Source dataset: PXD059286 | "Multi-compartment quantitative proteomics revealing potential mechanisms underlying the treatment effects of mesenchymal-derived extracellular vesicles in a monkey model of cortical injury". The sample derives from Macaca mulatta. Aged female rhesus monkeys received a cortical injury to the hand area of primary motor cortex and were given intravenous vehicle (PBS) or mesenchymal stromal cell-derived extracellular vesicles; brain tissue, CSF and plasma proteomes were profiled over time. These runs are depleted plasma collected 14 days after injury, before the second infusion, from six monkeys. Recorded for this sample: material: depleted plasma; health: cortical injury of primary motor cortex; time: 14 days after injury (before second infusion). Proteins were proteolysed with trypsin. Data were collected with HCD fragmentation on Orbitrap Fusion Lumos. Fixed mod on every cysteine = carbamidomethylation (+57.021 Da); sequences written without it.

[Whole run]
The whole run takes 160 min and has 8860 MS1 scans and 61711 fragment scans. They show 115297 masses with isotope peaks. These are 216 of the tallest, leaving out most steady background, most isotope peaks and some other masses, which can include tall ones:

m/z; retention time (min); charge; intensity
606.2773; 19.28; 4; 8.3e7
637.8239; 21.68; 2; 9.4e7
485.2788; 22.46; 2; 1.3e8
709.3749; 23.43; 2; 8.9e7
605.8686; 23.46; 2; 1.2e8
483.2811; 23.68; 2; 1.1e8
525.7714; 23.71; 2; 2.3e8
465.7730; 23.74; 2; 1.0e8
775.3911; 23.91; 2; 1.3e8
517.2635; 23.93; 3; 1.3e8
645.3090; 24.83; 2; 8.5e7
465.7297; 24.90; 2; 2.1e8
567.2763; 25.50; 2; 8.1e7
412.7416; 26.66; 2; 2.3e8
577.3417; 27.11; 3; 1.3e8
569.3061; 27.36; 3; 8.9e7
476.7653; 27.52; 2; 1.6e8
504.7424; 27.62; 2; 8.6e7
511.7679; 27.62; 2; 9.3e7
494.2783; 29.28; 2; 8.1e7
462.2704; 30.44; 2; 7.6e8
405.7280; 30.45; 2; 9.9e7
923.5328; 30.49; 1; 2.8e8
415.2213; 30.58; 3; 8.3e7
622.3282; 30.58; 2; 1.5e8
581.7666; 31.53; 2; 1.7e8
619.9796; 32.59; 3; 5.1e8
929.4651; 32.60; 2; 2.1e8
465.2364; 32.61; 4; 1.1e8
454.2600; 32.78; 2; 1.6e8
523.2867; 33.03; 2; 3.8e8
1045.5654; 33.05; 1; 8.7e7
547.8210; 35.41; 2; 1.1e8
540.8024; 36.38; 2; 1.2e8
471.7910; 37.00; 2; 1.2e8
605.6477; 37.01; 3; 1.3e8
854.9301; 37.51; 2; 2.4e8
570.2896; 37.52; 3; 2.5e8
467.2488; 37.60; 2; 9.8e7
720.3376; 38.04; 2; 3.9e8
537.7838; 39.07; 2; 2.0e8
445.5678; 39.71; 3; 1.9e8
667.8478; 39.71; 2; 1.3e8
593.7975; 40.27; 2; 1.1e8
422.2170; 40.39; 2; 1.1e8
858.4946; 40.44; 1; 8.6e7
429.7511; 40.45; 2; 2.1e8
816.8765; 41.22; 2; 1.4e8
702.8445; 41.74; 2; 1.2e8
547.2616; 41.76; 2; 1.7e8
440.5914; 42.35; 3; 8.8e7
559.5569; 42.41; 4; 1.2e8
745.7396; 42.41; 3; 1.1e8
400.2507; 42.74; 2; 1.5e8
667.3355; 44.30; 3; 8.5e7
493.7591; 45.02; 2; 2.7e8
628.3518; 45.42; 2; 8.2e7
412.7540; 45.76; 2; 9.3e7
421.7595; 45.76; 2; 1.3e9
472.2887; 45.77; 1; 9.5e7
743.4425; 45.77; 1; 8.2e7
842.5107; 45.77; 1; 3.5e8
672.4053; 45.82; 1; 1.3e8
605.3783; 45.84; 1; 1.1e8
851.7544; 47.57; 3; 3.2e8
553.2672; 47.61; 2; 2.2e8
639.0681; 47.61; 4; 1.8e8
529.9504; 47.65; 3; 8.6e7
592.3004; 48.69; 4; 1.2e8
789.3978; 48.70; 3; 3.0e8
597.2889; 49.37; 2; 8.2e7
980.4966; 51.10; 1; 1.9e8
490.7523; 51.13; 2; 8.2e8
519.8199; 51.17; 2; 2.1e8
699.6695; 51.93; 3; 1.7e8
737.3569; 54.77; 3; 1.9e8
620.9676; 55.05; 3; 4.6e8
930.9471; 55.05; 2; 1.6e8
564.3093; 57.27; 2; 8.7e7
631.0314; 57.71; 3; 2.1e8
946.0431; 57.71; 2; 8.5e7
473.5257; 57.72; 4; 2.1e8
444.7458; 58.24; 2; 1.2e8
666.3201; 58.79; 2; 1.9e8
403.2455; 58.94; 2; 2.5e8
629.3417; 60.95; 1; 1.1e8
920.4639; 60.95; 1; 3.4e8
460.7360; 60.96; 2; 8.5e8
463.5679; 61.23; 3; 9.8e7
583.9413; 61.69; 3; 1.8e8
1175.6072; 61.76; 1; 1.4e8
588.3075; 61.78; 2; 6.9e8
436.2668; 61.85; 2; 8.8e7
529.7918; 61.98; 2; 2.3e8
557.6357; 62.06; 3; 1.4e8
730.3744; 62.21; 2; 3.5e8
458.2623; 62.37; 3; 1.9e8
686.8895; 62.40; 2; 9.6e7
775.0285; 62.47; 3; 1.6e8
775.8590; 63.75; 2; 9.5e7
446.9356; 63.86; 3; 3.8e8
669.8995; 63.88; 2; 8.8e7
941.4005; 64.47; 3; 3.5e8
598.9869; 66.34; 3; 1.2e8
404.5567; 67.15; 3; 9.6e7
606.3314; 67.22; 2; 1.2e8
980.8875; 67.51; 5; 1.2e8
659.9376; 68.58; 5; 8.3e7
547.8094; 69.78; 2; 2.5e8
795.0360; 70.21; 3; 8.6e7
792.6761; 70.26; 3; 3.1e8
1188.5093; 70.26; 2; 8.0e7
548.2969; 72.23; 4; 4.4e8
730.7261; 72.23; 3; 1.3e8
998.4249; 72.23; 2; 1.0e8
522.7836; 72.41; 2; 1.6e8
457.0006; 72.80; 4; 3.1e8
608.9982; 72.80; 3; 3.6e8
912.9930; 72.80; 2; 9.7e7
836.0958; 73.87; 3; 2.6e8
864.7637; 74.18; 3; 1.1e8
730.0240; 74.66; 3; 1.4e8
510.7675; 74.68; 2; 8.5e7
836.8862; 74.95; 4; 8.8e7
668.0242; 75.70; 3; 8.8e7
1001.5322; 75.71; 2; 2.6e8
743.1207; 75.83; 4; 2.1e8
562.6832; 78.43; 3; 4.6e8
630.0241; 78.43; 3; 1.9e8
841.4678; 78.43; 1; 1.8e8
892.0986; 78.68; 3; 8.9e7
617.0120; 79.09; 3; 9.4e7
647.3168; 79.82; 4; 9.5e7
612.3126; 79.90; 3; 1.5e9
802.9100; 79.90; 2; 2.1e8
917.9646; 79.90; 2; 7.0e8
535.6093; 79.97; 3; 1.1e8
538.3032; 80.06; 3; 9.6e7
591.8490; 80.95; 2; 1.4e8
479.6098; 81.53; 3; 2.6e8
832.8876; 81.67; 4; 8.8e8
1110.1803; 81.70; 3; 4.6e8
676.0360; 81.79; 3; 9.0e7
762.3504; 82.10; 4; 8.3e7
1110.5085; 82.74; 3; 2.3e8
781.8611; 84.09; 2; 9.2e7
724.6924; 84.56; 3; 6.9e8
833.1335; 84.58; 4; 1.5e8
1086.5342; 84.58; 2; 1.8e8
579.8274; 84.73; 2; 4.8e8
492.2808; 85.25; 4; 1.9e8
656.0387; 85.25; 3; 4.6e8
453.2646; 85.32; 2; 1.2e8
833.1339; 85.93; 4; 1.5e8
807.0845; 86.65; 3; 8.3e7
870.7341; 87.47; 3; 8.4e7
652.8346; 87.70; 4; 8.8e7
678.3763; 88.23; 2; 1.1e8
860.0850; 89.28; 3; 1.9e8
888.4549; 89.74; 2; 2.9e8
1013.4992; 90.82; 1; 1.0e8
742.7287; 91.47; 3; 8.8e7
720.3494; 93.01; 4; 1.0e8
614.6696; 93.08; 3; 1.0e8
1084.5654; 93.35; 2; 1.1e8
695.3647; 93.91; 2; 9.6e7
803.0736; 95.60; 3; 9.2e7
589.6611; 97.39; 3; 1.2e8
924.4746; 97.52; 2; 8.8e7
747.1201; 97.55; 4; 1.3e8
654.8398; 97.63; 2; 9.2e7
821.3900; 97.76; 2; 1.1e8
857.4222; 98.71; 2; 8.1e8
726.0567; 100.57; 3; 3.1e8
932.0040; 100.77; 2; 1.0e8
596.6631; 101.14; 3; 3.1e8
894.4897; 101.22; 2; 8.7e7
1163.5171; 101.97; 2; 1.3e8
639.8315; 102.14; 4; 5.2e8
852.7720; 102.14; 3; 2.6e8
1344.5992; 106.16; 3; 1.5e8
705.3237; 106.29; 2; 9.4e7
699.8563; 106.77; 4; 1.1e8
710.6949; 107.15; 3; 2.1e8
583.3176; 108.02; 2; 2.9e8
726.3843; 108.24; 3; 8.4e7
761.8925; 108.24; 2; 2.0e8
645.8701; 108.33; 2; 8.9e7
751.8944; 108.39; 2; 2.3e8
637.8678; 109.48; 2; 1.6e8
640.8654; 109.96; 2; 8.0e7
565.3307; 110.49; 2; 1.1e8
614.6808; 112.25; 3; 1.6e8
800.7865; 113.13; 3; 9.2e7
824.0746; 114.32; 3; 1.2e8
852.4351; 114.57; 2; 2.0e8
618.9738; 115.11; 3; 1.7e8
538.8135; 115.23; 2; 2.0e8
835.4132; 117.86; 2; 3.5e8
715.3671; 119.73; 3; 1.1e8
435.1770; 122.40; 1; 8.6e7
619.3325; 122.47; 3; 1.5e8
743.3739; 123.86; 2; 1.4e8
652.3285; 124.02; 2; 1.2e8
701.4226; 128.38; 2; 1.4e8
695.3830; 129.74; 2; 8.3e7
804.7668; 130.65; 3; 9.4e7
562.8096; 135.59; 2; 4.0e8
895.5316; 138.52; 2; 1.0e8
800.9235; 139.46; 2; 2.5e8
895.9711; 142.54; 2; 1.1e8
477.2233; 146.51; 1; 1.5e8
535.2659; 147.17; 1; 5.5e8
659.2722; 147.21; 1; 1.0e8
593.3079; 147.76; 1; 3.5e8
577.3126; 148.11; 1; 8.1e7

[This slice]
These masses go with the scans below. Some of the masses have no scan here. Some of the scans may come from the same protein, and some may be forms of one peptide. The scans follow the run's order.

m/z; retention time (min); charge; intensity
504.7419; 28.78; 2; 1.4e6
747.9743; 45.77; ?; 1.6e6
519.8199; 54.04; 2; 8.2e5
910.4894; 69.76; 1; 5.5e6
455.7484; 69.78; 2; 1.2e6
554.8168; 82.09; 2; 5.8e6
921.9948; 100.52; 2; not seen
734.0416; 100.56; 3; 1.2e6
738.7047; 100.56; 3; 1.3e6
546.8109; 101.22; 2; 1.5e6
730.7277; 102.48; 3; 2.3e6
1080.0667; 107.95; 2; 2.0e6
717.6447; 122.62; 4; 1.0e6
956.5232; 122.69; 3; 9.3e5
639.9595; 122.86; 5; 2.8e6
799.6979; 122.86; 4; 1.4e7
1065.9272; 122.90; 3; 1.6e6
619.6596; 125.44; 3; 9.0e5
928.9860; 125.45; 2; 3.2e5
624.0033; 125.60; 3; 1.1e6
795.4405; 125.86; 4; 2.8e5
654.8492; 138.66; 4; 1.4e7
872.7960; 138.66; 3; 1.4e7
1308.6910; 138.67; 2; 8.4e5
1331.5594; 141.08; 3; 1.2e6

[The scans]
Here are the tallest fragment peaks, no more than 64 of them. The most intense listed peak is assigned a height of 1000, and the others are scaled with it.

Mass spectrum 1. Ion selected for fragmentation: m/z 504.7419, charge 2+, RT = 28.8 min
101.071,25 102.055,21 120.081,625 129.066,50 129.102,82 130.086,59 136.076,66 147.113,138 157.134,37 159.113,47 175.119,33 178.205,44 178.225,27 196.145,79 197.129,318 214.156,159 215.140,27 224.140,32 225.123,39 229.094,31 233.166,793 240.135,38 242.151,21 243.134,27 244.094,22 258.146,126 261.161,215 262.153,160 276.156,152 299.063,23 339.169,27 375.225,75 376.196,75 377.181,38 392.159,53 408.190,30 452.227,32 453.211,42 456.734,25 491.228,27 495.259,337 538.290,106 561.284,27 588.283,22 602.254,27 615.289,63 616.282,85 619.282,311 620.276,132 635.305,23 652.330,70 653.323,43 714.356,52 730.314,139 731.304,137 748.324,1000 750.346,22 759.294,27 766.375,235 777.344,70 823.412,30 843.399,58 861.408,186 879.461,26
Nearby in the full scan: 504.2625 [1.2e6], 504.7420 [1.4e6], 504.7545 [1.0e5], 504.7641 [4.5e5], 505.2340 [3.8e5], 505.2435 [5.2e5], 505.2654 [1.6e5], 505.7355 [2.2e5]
Assigned peaks:
- 102.055: immonium E
- 120.081: immonium F
- 175.119: y1
- 215.140: int(LE-CO)
- 225.123: int(LE-H2O)
- 233.166: a2
- 243.134: int(LE)
- 244.094: int(EN)
- 261.161: b2
- 262.153: y2
- 376.196: y3
- 602.254: y5-NH3
- 619.282: y5
- 730.314: b6-NH3
- 731.304: y6-NH3
- 748.324: y6
- 843.399: y7-H2O
- 861.408: y7
Leading candidate: FLENENSR
Confidence: high, 99%
Likely co-fragmented peptide: QINNYVEK (2+), giving y1 147.113, b2 242.151, y2 276.156, y3 375.225, y4 538.290, y5 652.330, y6 766.375, y7 879.461

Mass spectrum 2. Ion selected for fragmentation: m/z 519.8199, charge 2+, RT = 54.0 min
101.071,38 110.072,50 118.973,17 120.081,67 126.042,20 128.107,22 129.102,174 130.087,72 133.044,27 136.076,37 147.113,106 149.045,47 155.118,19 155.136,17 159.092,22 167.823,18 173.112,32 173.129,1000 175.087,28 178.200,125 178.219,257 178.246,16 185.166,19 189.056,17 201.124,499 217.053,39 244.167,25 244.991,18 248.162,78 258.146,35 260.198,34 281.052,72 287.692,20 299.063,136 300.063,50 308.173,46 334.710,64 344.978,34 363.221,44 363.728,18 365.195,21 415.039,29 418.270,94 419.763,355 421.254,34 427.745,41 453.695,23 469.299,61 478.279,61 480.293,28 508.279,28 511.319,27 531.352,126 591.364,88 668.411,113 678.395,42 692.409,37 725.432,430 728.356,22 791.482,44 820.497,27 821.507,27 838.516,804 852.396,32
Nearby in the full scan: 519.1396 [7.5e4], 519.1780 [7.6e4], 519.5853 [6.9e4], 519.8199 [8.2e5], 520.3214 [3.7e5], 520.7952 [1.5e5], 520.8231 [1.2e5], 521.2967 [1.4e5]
Assigned peaks:
- 110.072: immonium H
- 129.102: y1-H2O
- 130.087: y1-NH3
- 147.113: y1
- 173.129: a2
- 201.124: b2
- 248.162: y2
- 308.173: int(LGH)
- 334.710: y6 2+
- 363.221: y7 2+
- 365.195: int(GHLG)
- 418.270: y4
- 419.763: y8 2+
- 421.254: int(LGHL)
- 469.299: y9 2+
- 531.352: y5
- 668.411: y6
- 678.395: b7
- 725.432: y7
- 791.482: b8
- 838.516: y8
Leading candidate: TVLGHLGITK
Confidence: high, 99%

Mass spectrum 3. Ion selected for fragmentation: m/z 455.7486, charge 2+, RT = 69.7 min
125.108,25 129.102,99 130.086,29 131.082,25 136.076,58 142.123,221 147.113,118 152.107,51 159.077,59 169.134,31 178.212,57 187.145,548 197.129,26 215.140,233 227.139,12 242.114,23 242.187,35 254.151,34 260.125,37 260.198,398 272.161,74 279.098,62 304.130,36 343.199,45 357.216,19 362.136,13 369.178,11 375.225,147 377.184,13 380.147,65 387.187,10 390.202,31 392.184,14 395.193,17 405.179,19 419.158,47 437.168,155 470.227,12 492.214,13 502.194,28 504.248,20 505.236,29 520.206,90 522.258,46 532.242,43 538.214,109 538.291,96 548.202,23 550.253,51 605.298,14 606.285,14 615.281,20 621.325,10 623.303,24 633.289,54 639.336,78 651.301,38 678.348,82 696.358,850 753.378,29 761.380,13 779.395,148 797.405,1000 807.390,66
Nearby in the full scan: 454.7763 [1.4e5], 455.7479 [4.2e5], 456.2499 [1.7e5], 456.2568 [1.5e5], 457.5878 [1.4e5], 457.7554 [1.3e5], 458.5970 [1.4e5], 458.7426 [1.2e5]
Assigned peaks:
- 129.102: y1-H2O
- 130.086: y1-NH3
- 131.082: int(TG-CO)
- 136.076: immonium Y
- 147.113: y1
- 159.077: int(TG)
- 187.145: a2
- 197.129: b2-H2O
- 215.140: b2
- 242.114: int(TGT-H2O)
- 242.187: y2-H2O
- 254.151: b3-H2O
- 260.125: int(TGT)
- 260.198: y2
- 272.161: b3
- 279.098: int(YD)
- 357.216: y3-H2O
- 362.136: int(TYD-H2O)
- 375.225: y3
- 380.147: int(TYD)
- 390.202: y7-H2O 2+
- 392.184: int(YDL)
- 437.168: int(GTYD)
- 538.291: y4
- 621.325: y5-H2O
- 623.303: a6
- 633.289: b6-H2O
- 639.336: y5
- 651.301: b6
- 678.348: y6-H2O
- 696.358: y6
- 779.395: y7-H2O
- 797.405: y7
Leading candidate: ITGTYDLK
Confidence: high, 99%

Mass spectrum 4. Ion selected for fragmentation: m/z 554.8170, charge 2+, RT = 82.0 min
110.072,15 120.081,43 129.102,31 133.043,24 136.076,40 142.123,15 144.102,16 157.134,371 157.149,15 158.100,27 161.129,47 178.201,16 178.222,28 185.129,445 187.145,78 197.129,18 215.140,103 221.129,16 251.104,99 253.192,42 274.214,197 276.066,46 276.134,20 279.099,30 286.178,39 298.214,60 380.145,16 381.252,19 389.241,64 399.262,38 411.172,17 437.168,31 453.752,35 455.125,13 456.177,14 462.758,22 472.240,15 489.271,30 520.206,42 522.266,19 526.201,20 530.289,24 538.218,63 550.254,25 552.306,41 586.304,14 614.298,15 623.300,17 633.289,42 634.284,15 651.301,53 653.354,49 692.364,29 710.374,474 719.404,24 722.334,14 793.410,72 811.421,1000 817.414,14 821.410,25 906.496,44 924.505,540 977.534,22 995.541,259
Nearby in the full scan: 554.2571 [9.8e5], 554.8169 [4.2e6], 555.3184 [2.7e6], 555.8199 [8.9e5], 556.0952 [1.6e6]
Assigned peaks: no ion series assigned
Leading candidate: no peptide assigned

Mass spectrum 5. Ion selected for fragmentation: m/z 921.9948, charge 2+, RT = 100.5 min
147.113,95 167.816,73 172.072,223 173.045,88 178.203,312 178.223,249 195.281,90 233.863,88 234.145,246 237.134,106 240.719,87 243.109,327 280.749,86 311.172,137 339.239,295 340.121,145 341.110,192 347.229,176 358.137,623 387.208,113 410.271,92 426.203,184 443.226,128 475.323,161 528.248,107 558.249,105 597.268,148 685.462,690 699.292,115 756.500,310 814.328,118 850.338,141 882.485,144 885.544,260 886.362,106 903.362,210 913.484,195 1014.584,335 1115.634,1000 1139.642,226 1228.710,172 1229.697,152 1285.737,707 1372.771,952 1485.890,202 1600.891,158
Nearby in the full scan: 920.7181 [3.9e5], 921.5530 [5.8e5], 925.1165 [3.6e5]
Assigned peaks:
- 147.113: y1
- 172.072: b2
- 234.145: y2
- 243.109: b3
- 339.239: int(PLK)
- 340.121: b4-H2O
- 341.110: b4-NH3
- 347.229: y3
- 358.137: b4
- 475.323: y4
- 558.249: b6
- 597.268: b7-H2O
- 685.462: y6
- 756.500: y7
- 885.544: y8
- 913.484: parent-NH3 2+
- 1014.584: y9
- 1115.634: y10
- 1228.710: y11
- 1285.737: y12
- 1372.771: y13
- 1600.891: y15
Leading candidate: NGADLSGITEEAPLKLSK
Confidence: high, 99%

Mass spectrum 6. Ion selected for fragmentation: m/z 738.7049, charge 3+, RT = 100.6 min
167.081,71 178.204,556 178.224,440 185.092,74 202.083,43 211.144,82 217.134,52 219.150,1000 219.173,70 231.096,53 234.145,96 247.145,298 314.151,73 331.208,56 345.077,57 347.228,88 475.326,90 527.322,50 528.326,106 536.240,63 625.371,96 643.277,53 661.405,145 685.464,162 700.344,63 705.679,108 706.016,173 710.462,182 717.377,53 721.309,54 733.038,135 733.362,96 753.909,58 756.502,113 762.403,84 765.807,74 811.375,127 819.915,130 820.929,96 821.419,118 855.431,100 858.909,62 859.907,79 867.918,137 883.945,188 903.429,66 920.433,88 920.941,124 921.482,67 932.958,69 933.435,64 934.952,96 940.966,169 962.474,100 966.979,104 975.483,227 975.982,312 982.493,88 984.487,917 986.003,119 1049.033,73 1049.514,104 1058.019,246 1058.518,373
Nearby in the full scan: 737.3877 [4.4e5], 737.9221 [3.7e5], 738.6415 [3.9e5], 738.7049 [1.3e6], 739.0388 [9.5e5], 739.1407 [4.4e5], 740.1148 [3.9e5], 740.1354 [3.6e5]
Against scan 5, the neutral mass is about 371.12 Da heavier. The peaks in common include that scan's y2, y3, y4, y6 and y7.
Assigned peaks:
- 202.083: int(SN)
- 211.144: int(PL)
- 219.150: a2
- 234.145: y2
- 247.145: b2
- 347.228: y3
- 475.326: y4
- 685.464: y6
- 705.679: y20 3+
- 706.016: y20 3+ isotope
- 733.038: parent-NH3 3+
- 756.502: y7
- 762.403: y14 2+
- 819.915: y15 2+
- 855.431: y16 2+
- 883.945: y17 2+
- 940.966: y18 2+
- 975.483: y19-H2O 2+
- 975.982: y19-NH3 2+
- 984.487: y19 2+
- 1049.514: y20-NH3 2+
- 1058.019: y20 2+
- 1058.518: y20 2+ isotope
Leading candidate: VFSNGADLSGITEEAPLKLSK with a calcium ion in place of two protons (+37.947 Da); the site is not settled
Confidence: fairly high, 90%

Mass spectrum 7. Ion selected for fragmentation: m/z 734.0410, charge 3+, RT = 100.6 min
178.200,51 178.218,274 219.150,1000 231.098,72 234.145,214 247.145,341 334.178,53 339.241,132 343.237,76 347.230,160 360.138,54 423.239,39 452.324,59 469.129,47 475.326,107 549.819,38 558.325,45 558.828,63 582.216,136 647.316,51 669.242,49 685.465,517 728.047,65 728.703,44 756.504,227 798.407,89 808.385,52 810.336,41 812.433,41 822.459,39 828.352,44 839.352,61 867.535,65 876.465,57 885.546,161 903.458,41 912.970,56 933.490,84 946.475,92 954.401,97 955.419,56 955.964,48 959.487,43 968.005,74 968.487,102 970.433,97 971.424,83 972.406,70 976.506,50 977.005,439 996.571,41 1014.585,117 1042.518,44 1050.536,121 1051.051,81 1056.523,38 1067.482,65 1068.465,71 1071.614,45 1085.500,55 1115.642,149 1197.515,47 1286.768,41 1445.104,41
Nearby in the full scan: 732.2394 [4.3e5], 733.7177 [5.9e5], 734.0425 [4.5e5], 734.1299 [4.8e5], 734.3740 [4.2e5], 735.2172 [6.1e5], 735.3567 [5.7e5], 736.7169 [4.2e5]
Relative to scan 6, this peptide measures about 13.99 Da lighter. The peaks in common include scan 6's b2, y2, y3, y4, y6 and y7.
Assigned peaks:
- 219.150: a2
- 231.098: int(TE)
- 234.145: y2
- 247.145: b2
- 334.178: b3
- 339.241: int(PLK)
- 343.237: y6 2+
- 347.230: y3
- 452.324: int(PLKL)
- 475.326: y4
- 558.325: y10 2+
- 685.465: y6
- 728.047: parent-H2O 3+
- 756.504: y7
- 810.336: b8-H2O
- 828.352: b8
- 867.535: y8-H2O
- 885.546: y8
- 954.401: b10-H2O
- 968.487: y19-H2O 2+
- 972.406: b10
- 996.571: y9-H2O
- 1014.585: y9
- 1042.518: y20-NH3 2+
- 1067.482: b11-H2O
- 1068.465: b11-NH3
- 1085.500: b11
- 1115.642: y10
Leading candidate: VFSNGADLSGITEEAPLKLSK with an aluminium ion in place of three protons (+23.958 Da) (unlocalised)
Confidence: fairly high, 90%

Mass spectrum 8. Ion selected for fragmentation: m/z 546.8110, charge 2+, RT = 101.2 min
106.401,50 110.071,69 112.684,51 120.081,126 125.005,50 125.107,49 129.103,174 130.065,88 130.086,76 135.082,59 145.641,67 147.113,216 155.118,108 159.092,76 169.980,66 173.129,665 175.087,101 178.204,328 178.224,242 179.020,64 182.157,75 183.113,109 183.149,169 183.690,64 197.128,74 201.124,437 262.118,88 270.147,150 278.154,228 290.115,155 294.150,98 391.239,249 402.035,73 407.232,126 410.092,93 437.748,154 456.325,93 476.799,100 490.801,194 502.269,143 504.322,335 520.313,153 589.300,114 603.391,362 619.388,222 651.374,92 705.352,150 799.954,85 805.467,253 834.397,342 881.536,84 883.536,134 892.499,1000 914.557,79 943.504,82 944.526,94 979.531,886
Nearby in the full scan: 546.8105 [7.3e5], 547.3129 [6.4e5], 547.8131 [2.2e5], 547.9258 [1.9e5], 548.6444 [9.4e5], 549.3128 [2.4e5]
Assigned peaks:
- 129.103: y1-H2O
- 130.086: y1-NH3
- 147.113: y1
- 159.092: immonium W
- 173.129: a2
- 183.113: b2-H2O
- 201.124: b2
- 270.147: b3-H2O
- 294.150: y2
- 407.232: y3
- 437.748: y7-H2O 2+
- 520.313: y4
- 619.388: y5
- 805.467: y6
- 892.499: y7
- 979.531: y8
Leading candidate: LSSWVLLM[Oxidation]K
Confidence: fairly high, 85%
Other contenders: LSSW[Oxidation]VLLMK (very low, 10%)

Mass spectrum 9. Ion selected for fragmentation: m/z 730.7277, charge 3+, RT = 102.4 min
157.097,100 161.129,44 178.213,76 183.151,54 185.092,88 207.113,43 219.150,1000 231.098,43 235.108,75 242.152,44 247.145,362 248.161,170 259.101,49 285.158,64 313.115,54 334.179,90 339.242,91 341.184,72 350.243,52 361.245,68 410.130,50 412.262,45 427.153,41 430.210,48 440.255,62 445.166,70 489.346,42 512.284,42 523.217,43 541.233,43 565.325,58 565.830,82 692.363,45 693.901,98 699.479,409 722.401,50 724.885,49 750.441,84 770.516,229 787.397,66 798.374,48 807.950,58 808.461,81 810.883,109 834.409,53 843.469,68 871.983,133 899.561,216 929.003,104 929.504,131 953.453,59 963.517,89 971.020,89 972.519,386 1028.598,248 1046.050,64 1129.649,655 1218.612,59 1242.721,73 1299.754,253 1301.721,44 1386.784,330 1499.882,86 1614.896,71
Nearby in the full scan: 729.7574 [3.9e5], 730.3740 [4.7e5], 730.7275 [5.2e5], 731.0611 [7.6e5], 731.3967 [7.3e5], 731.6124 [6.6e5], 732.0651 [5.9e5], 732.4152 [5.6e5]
Assigned peaks: no ion series assigned
Leading candidate: unknown

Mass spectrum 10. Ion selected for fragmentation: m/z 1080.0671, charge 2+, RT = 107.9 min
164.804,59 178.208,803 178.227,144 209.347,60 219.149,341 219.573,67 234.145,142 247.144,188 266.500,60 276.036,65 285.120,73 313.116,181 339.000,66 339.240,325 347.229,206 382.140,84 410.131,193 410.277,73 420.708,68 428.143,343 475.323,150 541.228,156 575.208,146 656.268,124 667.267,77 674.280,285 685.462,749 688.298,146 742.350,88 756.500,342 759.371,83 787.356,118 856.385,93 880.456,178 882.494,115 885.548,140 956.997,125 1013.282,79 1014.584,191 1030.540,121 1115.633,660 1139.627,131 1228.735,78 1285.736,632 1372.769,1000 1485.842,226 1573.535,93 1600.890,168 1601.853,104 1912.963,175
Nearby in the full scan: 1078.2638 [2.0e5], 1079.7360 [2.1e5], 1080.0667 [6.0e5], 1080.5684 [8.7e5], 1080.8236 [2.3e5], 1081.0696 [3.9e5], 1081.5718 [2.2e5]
Compared with scan 7, the neutral mass is about 40.98 Da lighter. Recurring here: scan 7's y2, y3, y4, y6, y7, y8, y9 and y10. Shifted by that mass: scan 7's b8 to 787.356.
Assigned peaks:
- 219.149: a2
- 234.145: y2
- 247.144: b2
- 313.116: int(SN[Ammonia-loss]GA)
- 339.240: int(PLK)
- 347.229: y3
- 410.277: int(APLK)
- 475.323: y4
- 656.268: b7-H2O
- 674.280: b7
- 685.462: y6
- 756.500: y7
- 759.371: a8
- 787.356: b8
- 856.385: b9-H2O
- 885.548: y8
- 956.997: y19 2+
- 1014.584: y9
- 1030.540: y20 2+
- 1115.633: y10
- 1285.736: y12
- 1372.769: y13
- 1485.842: y14
- 1600.890: y15
Leading candidate: VFSN[Ammonia-loss]GADLSGITEEAPLKLSK
Confidence: medium, 70%

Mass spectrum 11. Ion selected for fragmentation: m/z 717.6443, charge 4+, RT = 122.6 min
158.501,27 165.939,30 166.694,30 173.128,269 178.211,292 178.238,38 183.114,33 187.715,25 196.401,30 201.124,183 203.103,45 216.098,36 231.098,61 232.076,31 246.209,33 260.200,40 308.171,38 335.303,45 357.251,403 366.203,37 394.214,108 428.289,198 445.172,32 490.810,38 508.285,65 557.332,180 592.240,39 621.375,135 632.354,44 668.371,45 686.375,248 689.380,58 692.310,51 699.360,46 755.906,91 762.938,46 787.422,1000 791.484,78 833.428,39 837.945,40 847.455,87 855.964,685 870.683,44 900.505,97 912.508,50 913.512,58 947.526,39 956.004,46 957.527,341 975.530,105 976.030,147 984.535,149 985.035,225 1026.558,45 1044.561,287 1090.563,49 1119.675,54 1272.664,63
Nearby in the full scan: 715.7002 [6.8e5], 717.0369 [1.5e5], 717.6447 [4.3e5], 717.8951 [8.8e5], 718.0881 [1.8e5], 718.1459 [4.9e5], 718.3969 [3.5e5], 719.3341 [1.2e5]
Assigned peaks:
- 173.128: a2
- 183.114: b2-H2O
- 201.124: b2
- 203.103: int(TE-CO)
- 231.098: int(TE)
- 260.200: y2
- 308.171: int(LGH)
- 357.251: y3
- 394.214: y7 2+
- 428.289: y4
- 508.285: b5
- 557.332: y5
- 621.375: b6
- 668.371: y6-H2O
- 686.375: y6
- 762.938: b15 2+
- 787.422: y7
- 791.484: b8
- 847.455: b17-NH3 2+
- 855.964: b17 2+
- 900.505: y8
- 912.508: b18 2+
- 957.527: y9
- 975.530: b20-H2O 2+
- 976.030: b20-NH3 2+
- 984.535: b20 2+
- 985.035: b20 2+ isotope
- 1026.558: y10-H2O
- 1044.561: y10
- 1272.664: y12
Leading candidate: TVLGHLGITKVFSNGADLSGITEEAPLK
Confidence: high, 99%

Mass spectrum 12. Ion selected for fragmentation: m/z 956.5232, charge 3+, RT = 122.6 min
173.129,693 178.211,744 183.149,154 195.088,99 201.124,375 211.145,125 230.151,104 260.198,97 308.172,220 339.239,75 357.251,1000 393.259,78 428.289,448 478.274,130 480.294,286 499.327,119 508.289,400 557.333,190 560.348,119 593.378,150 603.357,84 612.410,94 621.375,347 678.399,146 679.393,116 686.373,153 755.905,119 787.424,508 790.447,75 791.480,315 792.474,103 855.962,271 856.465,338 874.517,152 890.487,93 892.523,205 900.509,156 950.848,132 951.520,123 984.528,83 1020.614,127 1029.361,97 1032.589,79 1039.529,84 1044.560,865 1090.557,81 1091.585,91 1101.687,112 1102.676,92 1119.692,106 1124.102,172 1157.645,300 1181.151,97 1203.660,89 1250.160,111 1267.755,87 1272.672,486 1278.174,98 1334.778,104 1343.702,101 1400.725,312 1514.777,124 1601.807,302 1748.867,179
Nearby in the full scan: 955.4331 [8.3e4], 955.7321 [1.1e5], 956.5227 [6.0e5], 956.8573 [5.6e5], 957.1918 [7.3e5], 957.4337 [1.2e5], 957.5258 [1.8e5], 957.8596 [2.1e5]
Same neutral mass as scan 11, at another charge and at about the same time. Shared peaks include that scan's y3, y4, y5, y6, y7, y8, y10 and y12.
Assigned peaks:
- 173.129: a2
- 183.149: int(PL-CO)
- 195.088: int(GH)
- 201.124: b2
- 211.145: int(PL)
- 230.151: int(TK)
- 260.198: y2
- 308.172: int(LGH)
- 339.239: y3-H2O
- 357.251: y3
- 428.289: y4
- 480.294: a5
- 508.289: b5
- 557.333: y5
- 560.348: b11 2+
- 593.378: a6
- 603.357: b6-H2O
- 621.375: b6
- 678.399: b7
- 686.373: y6
- 787.424: y7
- 791.480: b8
- 855.962: b17 2+
- 856.465: b17 2+ isotope
- 874.517: b9-H2O
- 892.523: b9
- 900.509: y8
- 950.848: parent-NH3 3+
- 984.528: b20 2+
- 1020.614: b10
- 1044.560: y10
- 1101.687: b11-H2O
- 1102.676: b11-NH3
- 1119.692: b11
- 1124.102: y22 2+
- 1157.645: y11
- 1272.672: y12
- 1343.702: y13
- 1400.725: y14
- 1514.777: y15
- 1601.807: y16
- 1748.867: y17
Leading candidate: TVLGHLGITKVFSNGADLSGITEEAPLK
Confidence: high, 99%

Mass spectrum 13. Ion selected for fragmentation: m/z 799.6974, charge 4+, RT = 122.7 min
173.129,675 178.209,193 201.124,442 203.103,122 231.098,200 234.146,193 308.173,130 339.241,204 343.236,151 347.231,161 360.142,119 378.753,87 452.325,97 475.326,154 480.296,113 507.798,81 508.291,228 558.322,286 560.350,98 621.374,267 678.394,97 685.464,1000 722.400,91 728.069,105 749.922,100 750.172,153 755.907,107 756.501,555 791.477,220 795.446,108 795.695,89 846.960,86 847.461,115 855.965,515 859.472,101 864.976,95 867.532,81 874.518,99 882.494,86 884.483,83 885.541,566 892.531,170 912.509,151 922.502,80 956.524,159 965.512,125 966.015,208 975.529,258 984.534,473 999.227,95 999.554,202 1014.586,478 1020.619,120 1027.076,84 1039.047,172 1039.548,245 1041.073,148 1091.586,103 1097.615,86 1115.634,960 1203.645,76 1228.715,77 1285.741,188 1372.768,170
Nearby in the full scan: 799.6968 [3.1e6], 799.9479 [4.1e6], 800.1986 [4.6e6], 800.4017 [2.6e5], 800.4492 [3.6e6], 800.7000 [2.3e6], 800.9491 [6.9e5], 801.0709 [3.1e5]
Compared with scan 11, the neutral mass is about 328.21 Da heavier. Shared peaks include that scan's b2, b5, b6, b8, b17 2+, b18 2+ and b20 2+. Shifted by that mass: scan 11's y3 to 685.464 (y6 here), y4 to 756.501 (y7 here), y5 to 885.541 (y8 here), y6 to 1014.586 (y9 here), y7 to 1115.634 (y10 here).
Assigned peaks:
- 173.129: a2
- 201.124: b2
- 203.103: int(TE-CO)
- 231.098: int(TE)
- 234.146: y2
- 308.173: int(LGH)
- 339.241: int(PLK)
- 343.236: y6 2+
- 347.231: y3
- 360.142: int(TEE)
- 378.753: y7 2+
- 452.325: int(PLKL)
- 475.326: y4
- 480.296: a5
- 507.798: y9 2+
- 508.291: b5
- 558.322: y10 2+
- 560.350: b11 2+
- 621.374: b6
- 678.394: b7
- 685.464: y6
- 728.069: b22 3+
- 756.501: y7
- 791.477: b8
- 795.446: parent-NH3 4+
- 795.695: parent-NH3 4+ isotope
- 846.960: b17-H2O 2+
- 847.461: b17-H2O 2+ isotope
- 855.965: b17 2+
- 864.976: y17 2+
- 867.532: y8-H2O
- 874.518: b9-H2O
- 885.541: y8
- 892.531: b9
- 912.509: b18 2+
- 965.512: y19 2+
- 966.015: y19 2+ isotope
- 975.529: b20-H2O 2+
- 984.534: b20 2+
- 999.227: y29 3+
- 999.554: y29 3+ isotope
- 1014.586: y9
- 1020.619: b10
- 1039.047: y20 2+
- 1039.548: y20 2+ isotope
- 1041.073: b21 2+
- 1097.615: y10-H2O
- 1115.634: y10
- 1228.715: y11
- 1285.741: y12
- 1372.768: y13
Leading candidate: TVLGHLGITKVFSNGADLSGITEEAPLKLSK
Confidence: high, 99%

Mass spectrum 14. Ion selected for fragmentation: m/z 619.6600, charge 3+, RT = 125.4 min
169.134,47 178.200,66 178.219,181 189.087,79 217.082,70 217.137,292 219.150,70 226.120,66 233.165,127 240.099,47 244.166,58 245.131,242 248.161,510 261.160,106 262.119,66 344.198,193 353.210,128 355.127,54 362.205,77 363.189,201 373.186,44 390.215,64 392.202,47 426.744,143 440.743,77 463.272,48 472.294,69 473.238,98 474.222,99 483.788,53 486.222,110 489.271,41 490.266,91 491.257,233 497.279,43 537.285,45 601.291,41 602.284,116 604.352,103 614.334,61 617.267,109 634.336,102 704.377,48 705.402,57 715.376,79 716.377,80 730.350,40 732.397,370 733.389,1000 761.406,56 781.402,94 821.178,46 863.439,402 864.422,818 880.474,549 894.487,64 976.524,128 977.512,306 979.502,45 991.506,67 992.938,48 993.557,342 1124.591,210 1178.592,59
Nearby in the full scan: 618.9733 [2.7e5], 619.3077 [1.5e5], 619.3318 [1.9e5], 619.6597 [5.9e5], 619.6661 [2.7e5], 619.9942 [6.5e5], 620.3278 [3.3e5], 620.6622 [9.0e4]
Assigned peaks:
- 189.087: int(N[Deamidated]T-CO)
- 217.082: int(N[Deamidated]T)
- 233.165: int(FL-CO)
- 245.131: int(PF)
- 248.161: y2
- 261.160: int(FL)
- 262.119: b2
- 344.198: int(PFV)
- 363.189: y3
- 373.186: b3-NH3
- 390.215: b3
- 392.202: int(FLM)
- 440.743: b7 2+
- 472.294: int(KPFV)
- 473.238: y4-H2O
- 474.222: y4-NH3
- 486.222: int(IEQN[Deamidated])
- 497.279: b8 2+
- 602.284: y5-H2O
- 604.352: int(PFVFL)
- 634.336: b5
- 715.376: y6-H2O
- 716.377: b6-NH3
- 863.439: b7-NH3
- 864.422: y7
- 880.474: b7
- 976.524: b8-NH3
- 977.512: y8
- 993.557: b8
- 1124.591: b9
Leading candidate: FNKPFVFLMIEQN[Deamidated]TK
Confidence: fairly high, 85%

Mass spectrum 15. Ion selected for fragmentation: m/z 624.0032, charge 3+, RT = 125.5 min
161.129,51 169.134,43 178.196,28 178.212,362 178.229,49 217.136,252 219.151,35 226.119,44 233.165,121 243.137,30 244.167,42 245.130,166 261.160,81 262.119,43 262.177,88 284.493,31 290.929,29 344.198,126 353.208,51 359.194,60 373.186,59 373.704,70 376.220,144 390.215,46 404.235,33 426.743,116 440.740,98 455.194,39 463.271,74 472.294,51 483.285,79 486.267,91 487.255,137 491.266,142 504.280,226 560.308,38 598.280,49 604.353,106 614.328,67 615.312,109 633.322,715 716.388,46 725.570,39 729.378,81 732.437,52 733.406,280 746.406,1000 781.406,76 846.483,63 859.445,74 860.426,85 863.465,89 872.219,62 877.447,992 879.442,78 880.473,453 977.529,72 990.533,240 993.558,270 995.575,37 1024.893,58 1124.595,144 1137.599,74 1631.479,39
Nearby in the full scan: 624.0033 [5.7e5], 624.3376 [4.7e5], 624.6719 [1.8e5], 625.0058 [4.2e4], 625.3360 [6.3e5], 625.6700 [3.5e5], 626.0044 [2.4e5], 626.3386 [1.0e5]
Assigned peaks: no ion series assigned
Leading candidate: none found

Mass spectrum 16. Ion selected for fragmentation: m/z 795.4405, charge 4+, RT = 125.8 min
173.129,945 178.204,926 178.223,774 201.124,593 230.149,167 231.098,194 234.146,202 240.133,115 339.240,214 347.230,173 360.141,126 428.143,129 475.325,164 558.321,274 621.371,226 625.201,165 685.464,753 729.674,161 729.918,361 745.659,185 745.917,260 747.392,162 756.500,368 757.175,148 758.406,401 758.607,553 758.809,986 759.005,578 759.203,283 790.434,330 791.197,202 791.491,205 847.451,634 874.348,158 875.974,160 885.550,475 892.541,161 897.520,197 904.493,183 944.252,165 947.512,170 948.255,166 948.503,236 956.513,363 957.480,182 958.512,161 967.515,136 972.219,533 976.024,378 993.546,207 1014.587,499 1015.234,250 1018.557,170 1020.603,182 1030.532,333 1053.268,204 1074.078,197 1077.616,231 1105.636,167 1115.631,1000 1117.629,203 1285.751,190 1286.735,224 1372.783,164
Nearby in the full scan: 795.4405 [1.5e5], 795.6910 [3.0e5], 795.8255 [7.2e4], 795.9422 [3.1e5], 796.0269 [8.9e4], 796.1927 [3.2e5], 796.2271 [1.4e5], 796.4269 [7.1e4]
Against scan 13, this peptide measures about 17.03 Da lighter. Shared peaks include that scan's y6, y7, y8, y9, y10, y10 2+, y12 and y13. Shifted by that mass, divided by the ion's charge: scan 13's b17 2+ to 847.451, b20 2+ to 976.024, y20 2+ to 1030.532, y29 3+ to 993.546.
Assigned peaks:
- 173.129: a2
- 201.124: b2
- 230.149: int(TK)
- 231.098: int(TE)
- 234.146: y2
- 339.240: int(PLK)
- 347.230: y3
- 360.141: int(TEE)
- 475.325: y4
- 558.321: y10 2+
- 621.371: b6
- 685.464: y6
- 745.917: b15-NH3 2+
- 756.500: y7
- 791.197: parent-NH3 4+
- 791.491: b8
- 847.451: b17 2+
- 885.550: y8
- 892.541: b9
- 904.493: y18-H2O 2+
- 947.512: b19 2+
- 967.515: b20-NH3 2+
- 976.024: b20 2+
- 993.546: y29 3+
- 1014.587: y9
- 1030.532: y20 2+
- 1074.078: b22-H2O 2+
- 1115.631: y10
- 1285.751: y12
- 1372.783: y13
Leading candidate: TVLGHLGITKVFSN[Ammonia-loss]GADLSGITEEAPLKLSK
Confidence: medium, 65%

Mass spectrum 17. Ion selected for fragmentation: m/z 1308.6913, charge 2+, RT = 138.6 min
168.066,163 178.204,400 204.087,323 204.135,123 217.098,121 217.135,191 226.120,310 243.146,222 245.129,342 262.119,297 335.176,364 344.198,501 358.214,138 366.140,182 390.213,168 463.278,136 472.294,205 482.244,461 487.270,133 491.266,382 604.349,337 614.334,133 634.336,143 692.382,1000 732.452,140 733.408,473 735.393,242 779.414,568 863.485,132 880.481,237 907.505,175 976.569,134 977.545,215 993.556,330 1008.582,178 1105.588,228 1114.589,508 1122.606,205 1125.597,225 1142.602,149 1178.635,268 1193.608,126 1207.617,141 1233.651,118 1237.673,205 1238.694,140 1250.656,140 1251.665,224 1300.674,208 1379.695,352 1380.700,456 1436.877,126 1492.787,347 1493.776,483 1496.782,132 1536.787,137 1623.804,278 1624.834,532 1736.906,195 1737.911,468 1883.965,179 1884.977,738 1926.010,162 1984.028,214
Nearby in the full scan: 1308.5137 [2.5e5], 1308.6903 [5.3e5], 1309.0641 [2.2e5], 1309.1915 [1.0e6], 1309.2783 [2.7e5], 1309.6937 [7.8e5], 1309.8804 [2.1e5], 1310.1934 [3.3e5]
Against scan 14, the neutral mass is about 759.41 Da heavier. Recurring here: that scan's b2, b3, b5, b7 and b8. Shifted by that mass: scan 14's y3 to 1122.606 (y10 here), y7 to 1623.804 (y14 here), y8 to 1736.906 (y15 here).
Assigned peaks:
- 204.135: y2
- 262.119: b2
- 335.176: y3
- 344.198: int(PFV)
- 358.214: int(LMI)
- 390.213: b3
- 472.294: int(KPFV)
- 482.244: y4
- 487.270: b4
- 491.266: int(PFVF)
- 604.349: int(PFVFL)
- 634.336: b5
- 692.382: y6
- 733.408: b6
- 735.393: int(PFVFLM)
- 779.414: y7
- 880.481: b7
- 907.505: y8
- 993.556: b8
- 1105.588: y10-NH3
- 1122.606: y10
- 1233.651: y11-NH3
- 1237.673: b10
- 1250.656: y11
- 1379.695: y12
- 1380.700: y12 isotope
- 1492.787: y13
- 1623.804: y14
- 1736.906: y15
- 1883.965: y16
Leading candidate: FNKPFVFLMIEQNTKSPLFMGK
Confidence: high, 99%

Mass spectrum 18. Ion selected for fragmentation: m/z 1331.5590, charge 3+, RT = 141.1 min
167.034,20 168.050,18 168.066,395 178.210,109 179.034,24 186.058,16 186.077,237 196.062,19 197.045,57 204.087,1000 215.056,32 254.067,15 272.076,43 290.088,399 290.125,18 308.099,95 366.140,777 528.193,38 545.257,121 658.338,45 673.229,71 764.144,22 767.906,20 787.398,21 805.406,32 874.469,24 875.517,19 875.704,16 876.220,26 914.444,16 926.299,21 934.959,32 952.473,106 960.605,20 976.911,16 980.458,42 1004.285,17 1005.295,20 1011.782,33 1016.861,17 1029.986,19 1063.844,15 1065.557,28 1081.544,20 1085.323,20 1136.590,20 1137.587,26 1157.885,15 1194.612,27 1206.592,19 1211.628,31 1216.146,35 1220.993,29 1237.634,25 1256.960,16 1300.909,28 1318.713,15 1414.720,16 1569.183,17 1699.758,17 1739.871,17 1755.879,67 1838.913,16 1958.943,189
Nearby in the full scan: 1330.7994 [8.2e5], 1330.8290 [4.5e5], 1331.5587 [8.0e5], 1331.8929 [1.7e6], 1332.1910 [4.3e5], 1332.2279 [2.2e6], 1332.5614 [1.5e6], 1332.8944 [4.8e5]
Assigned peaks:
- 168.066: ox HexNAc-2H2O
- 186.077: ox HexNAc-H2O
- 204.087: ox HexNAc
- 290.088: ox NeuGc-H2O
- 308.099: ox NeuGc
- 366.140: ox HexHexNAc
- 528.193: ox Hex2HexNAc
- 545.257: y5
- 658.338: y6
- 787.398: b8-NH3
- 805.406: y7
- 952.473: y8
- 1065.557: y9
- 1081.544: b10-NH3
- 1136.590: y10
- 1137.587: y10 isotope
- 1194.612: b11-NH3
- 1211.628: b11
- 1237.634: y11
- 1755.879: Y0
- 1958.943: Y1
Leading candidate: YLGN[Glycan:HexNAc4Hex5NeuGc2]ATAIFFLPDEGK
Confidence: fairly high, 90%

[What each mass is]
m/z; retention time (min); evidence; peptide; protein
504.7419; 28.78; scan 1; FLENENSR; SERPINA1
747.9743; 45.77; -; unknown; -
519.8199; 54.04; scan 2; TVLGHLGITK; SERPINA1
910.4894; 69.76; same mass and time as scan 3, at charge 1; ITGTYDLK; SERPINA1
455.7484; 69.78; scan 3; ITGTYDLK; SERPINA1
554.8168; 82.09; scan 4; unknown; -
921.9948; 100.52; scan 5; NGADLSGITEEAPLKLSK; SERPINA1
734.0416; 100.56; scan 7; VFSNGADLSGITEEAPLKLSK with an aluminium ion in place of three protons (+23.958 Da) (unlocalised); SERPINA1
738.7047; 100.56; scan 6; VFSNGADLSGITEEAPLKLSK, carrying a calcium ion in place of two protons (+37.947 Da) at an undetermined site; SERPINA1
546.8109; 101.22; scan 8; LSSWVLLM[Oxidation]K (site uncertain); SERPINA1
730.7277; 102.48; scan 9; unknown; -
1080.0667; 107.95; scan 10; VFSN[Ammonia-loss]GADLSGITEEAPLKLSK (uncertain); SERPINA1, if the peptide is right
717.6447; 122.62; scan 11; TVLGHLGITKVFSNGADLSGITEEAPLK; SERPINA1
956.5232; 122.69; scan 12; TVLGHLGITKVFSNGADLSGITEEAPLK; SERPINA1
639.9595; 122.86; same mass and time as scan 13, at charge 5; TVLGHLGITKVFSNGADLSGITEEAPLKLSK; SERPINA1
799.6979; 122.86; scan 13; TVLGHLGITKVFSNGADLSGITEEAPLKLSK; SERPINA1
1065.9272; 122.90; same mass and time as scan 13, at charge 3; TVLGHLGITKVFSNGADLSGITEEAPLKLSK; SERPINA1
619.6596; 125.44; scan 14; FNKPFVFLMIEQN[Deamidated]TK; SERPINA1
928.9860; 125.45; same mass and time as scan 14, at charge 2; FNKPFVFLMIEQN[Deamidated]TK; SERPINA1
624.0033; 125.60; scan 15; unknown; -
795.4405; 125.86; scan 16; TVLGHLGITKVFSN[Ammonia-loss]GADLSGITEEAPLKLSK (uncertain); SERPINA1, if the peptide is right
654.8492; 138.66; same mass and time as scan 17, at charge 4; FNKPFVFLMIEQNTKSPLFMGK; SERPINA1
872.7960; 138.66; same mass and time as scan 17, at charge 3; FNKPFVFLMIEQNTKSPLFMGK; SERPINA1
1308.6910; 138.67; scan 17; FNKPFVFLMIEQNTKSPLFMGK; SERPINA1
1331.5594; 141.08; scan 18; YLGN[Glycan:HexNAc4Hex5NeuGc2]ATAIFFLPDEGK; SERPINA1

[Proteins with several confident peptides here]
- Scans 1, 2, 3, 5, 6, 7, 8, 11, 12, 13, 14, 17 and 18: 11 peptides of Alpha-1-antitrypsin (SERPINA1, F6U0C8). These scans cover residues 299-323, 339-346, 357-395 and 430-451 of its 458 residues. Scans 10 and 16 may belong here too.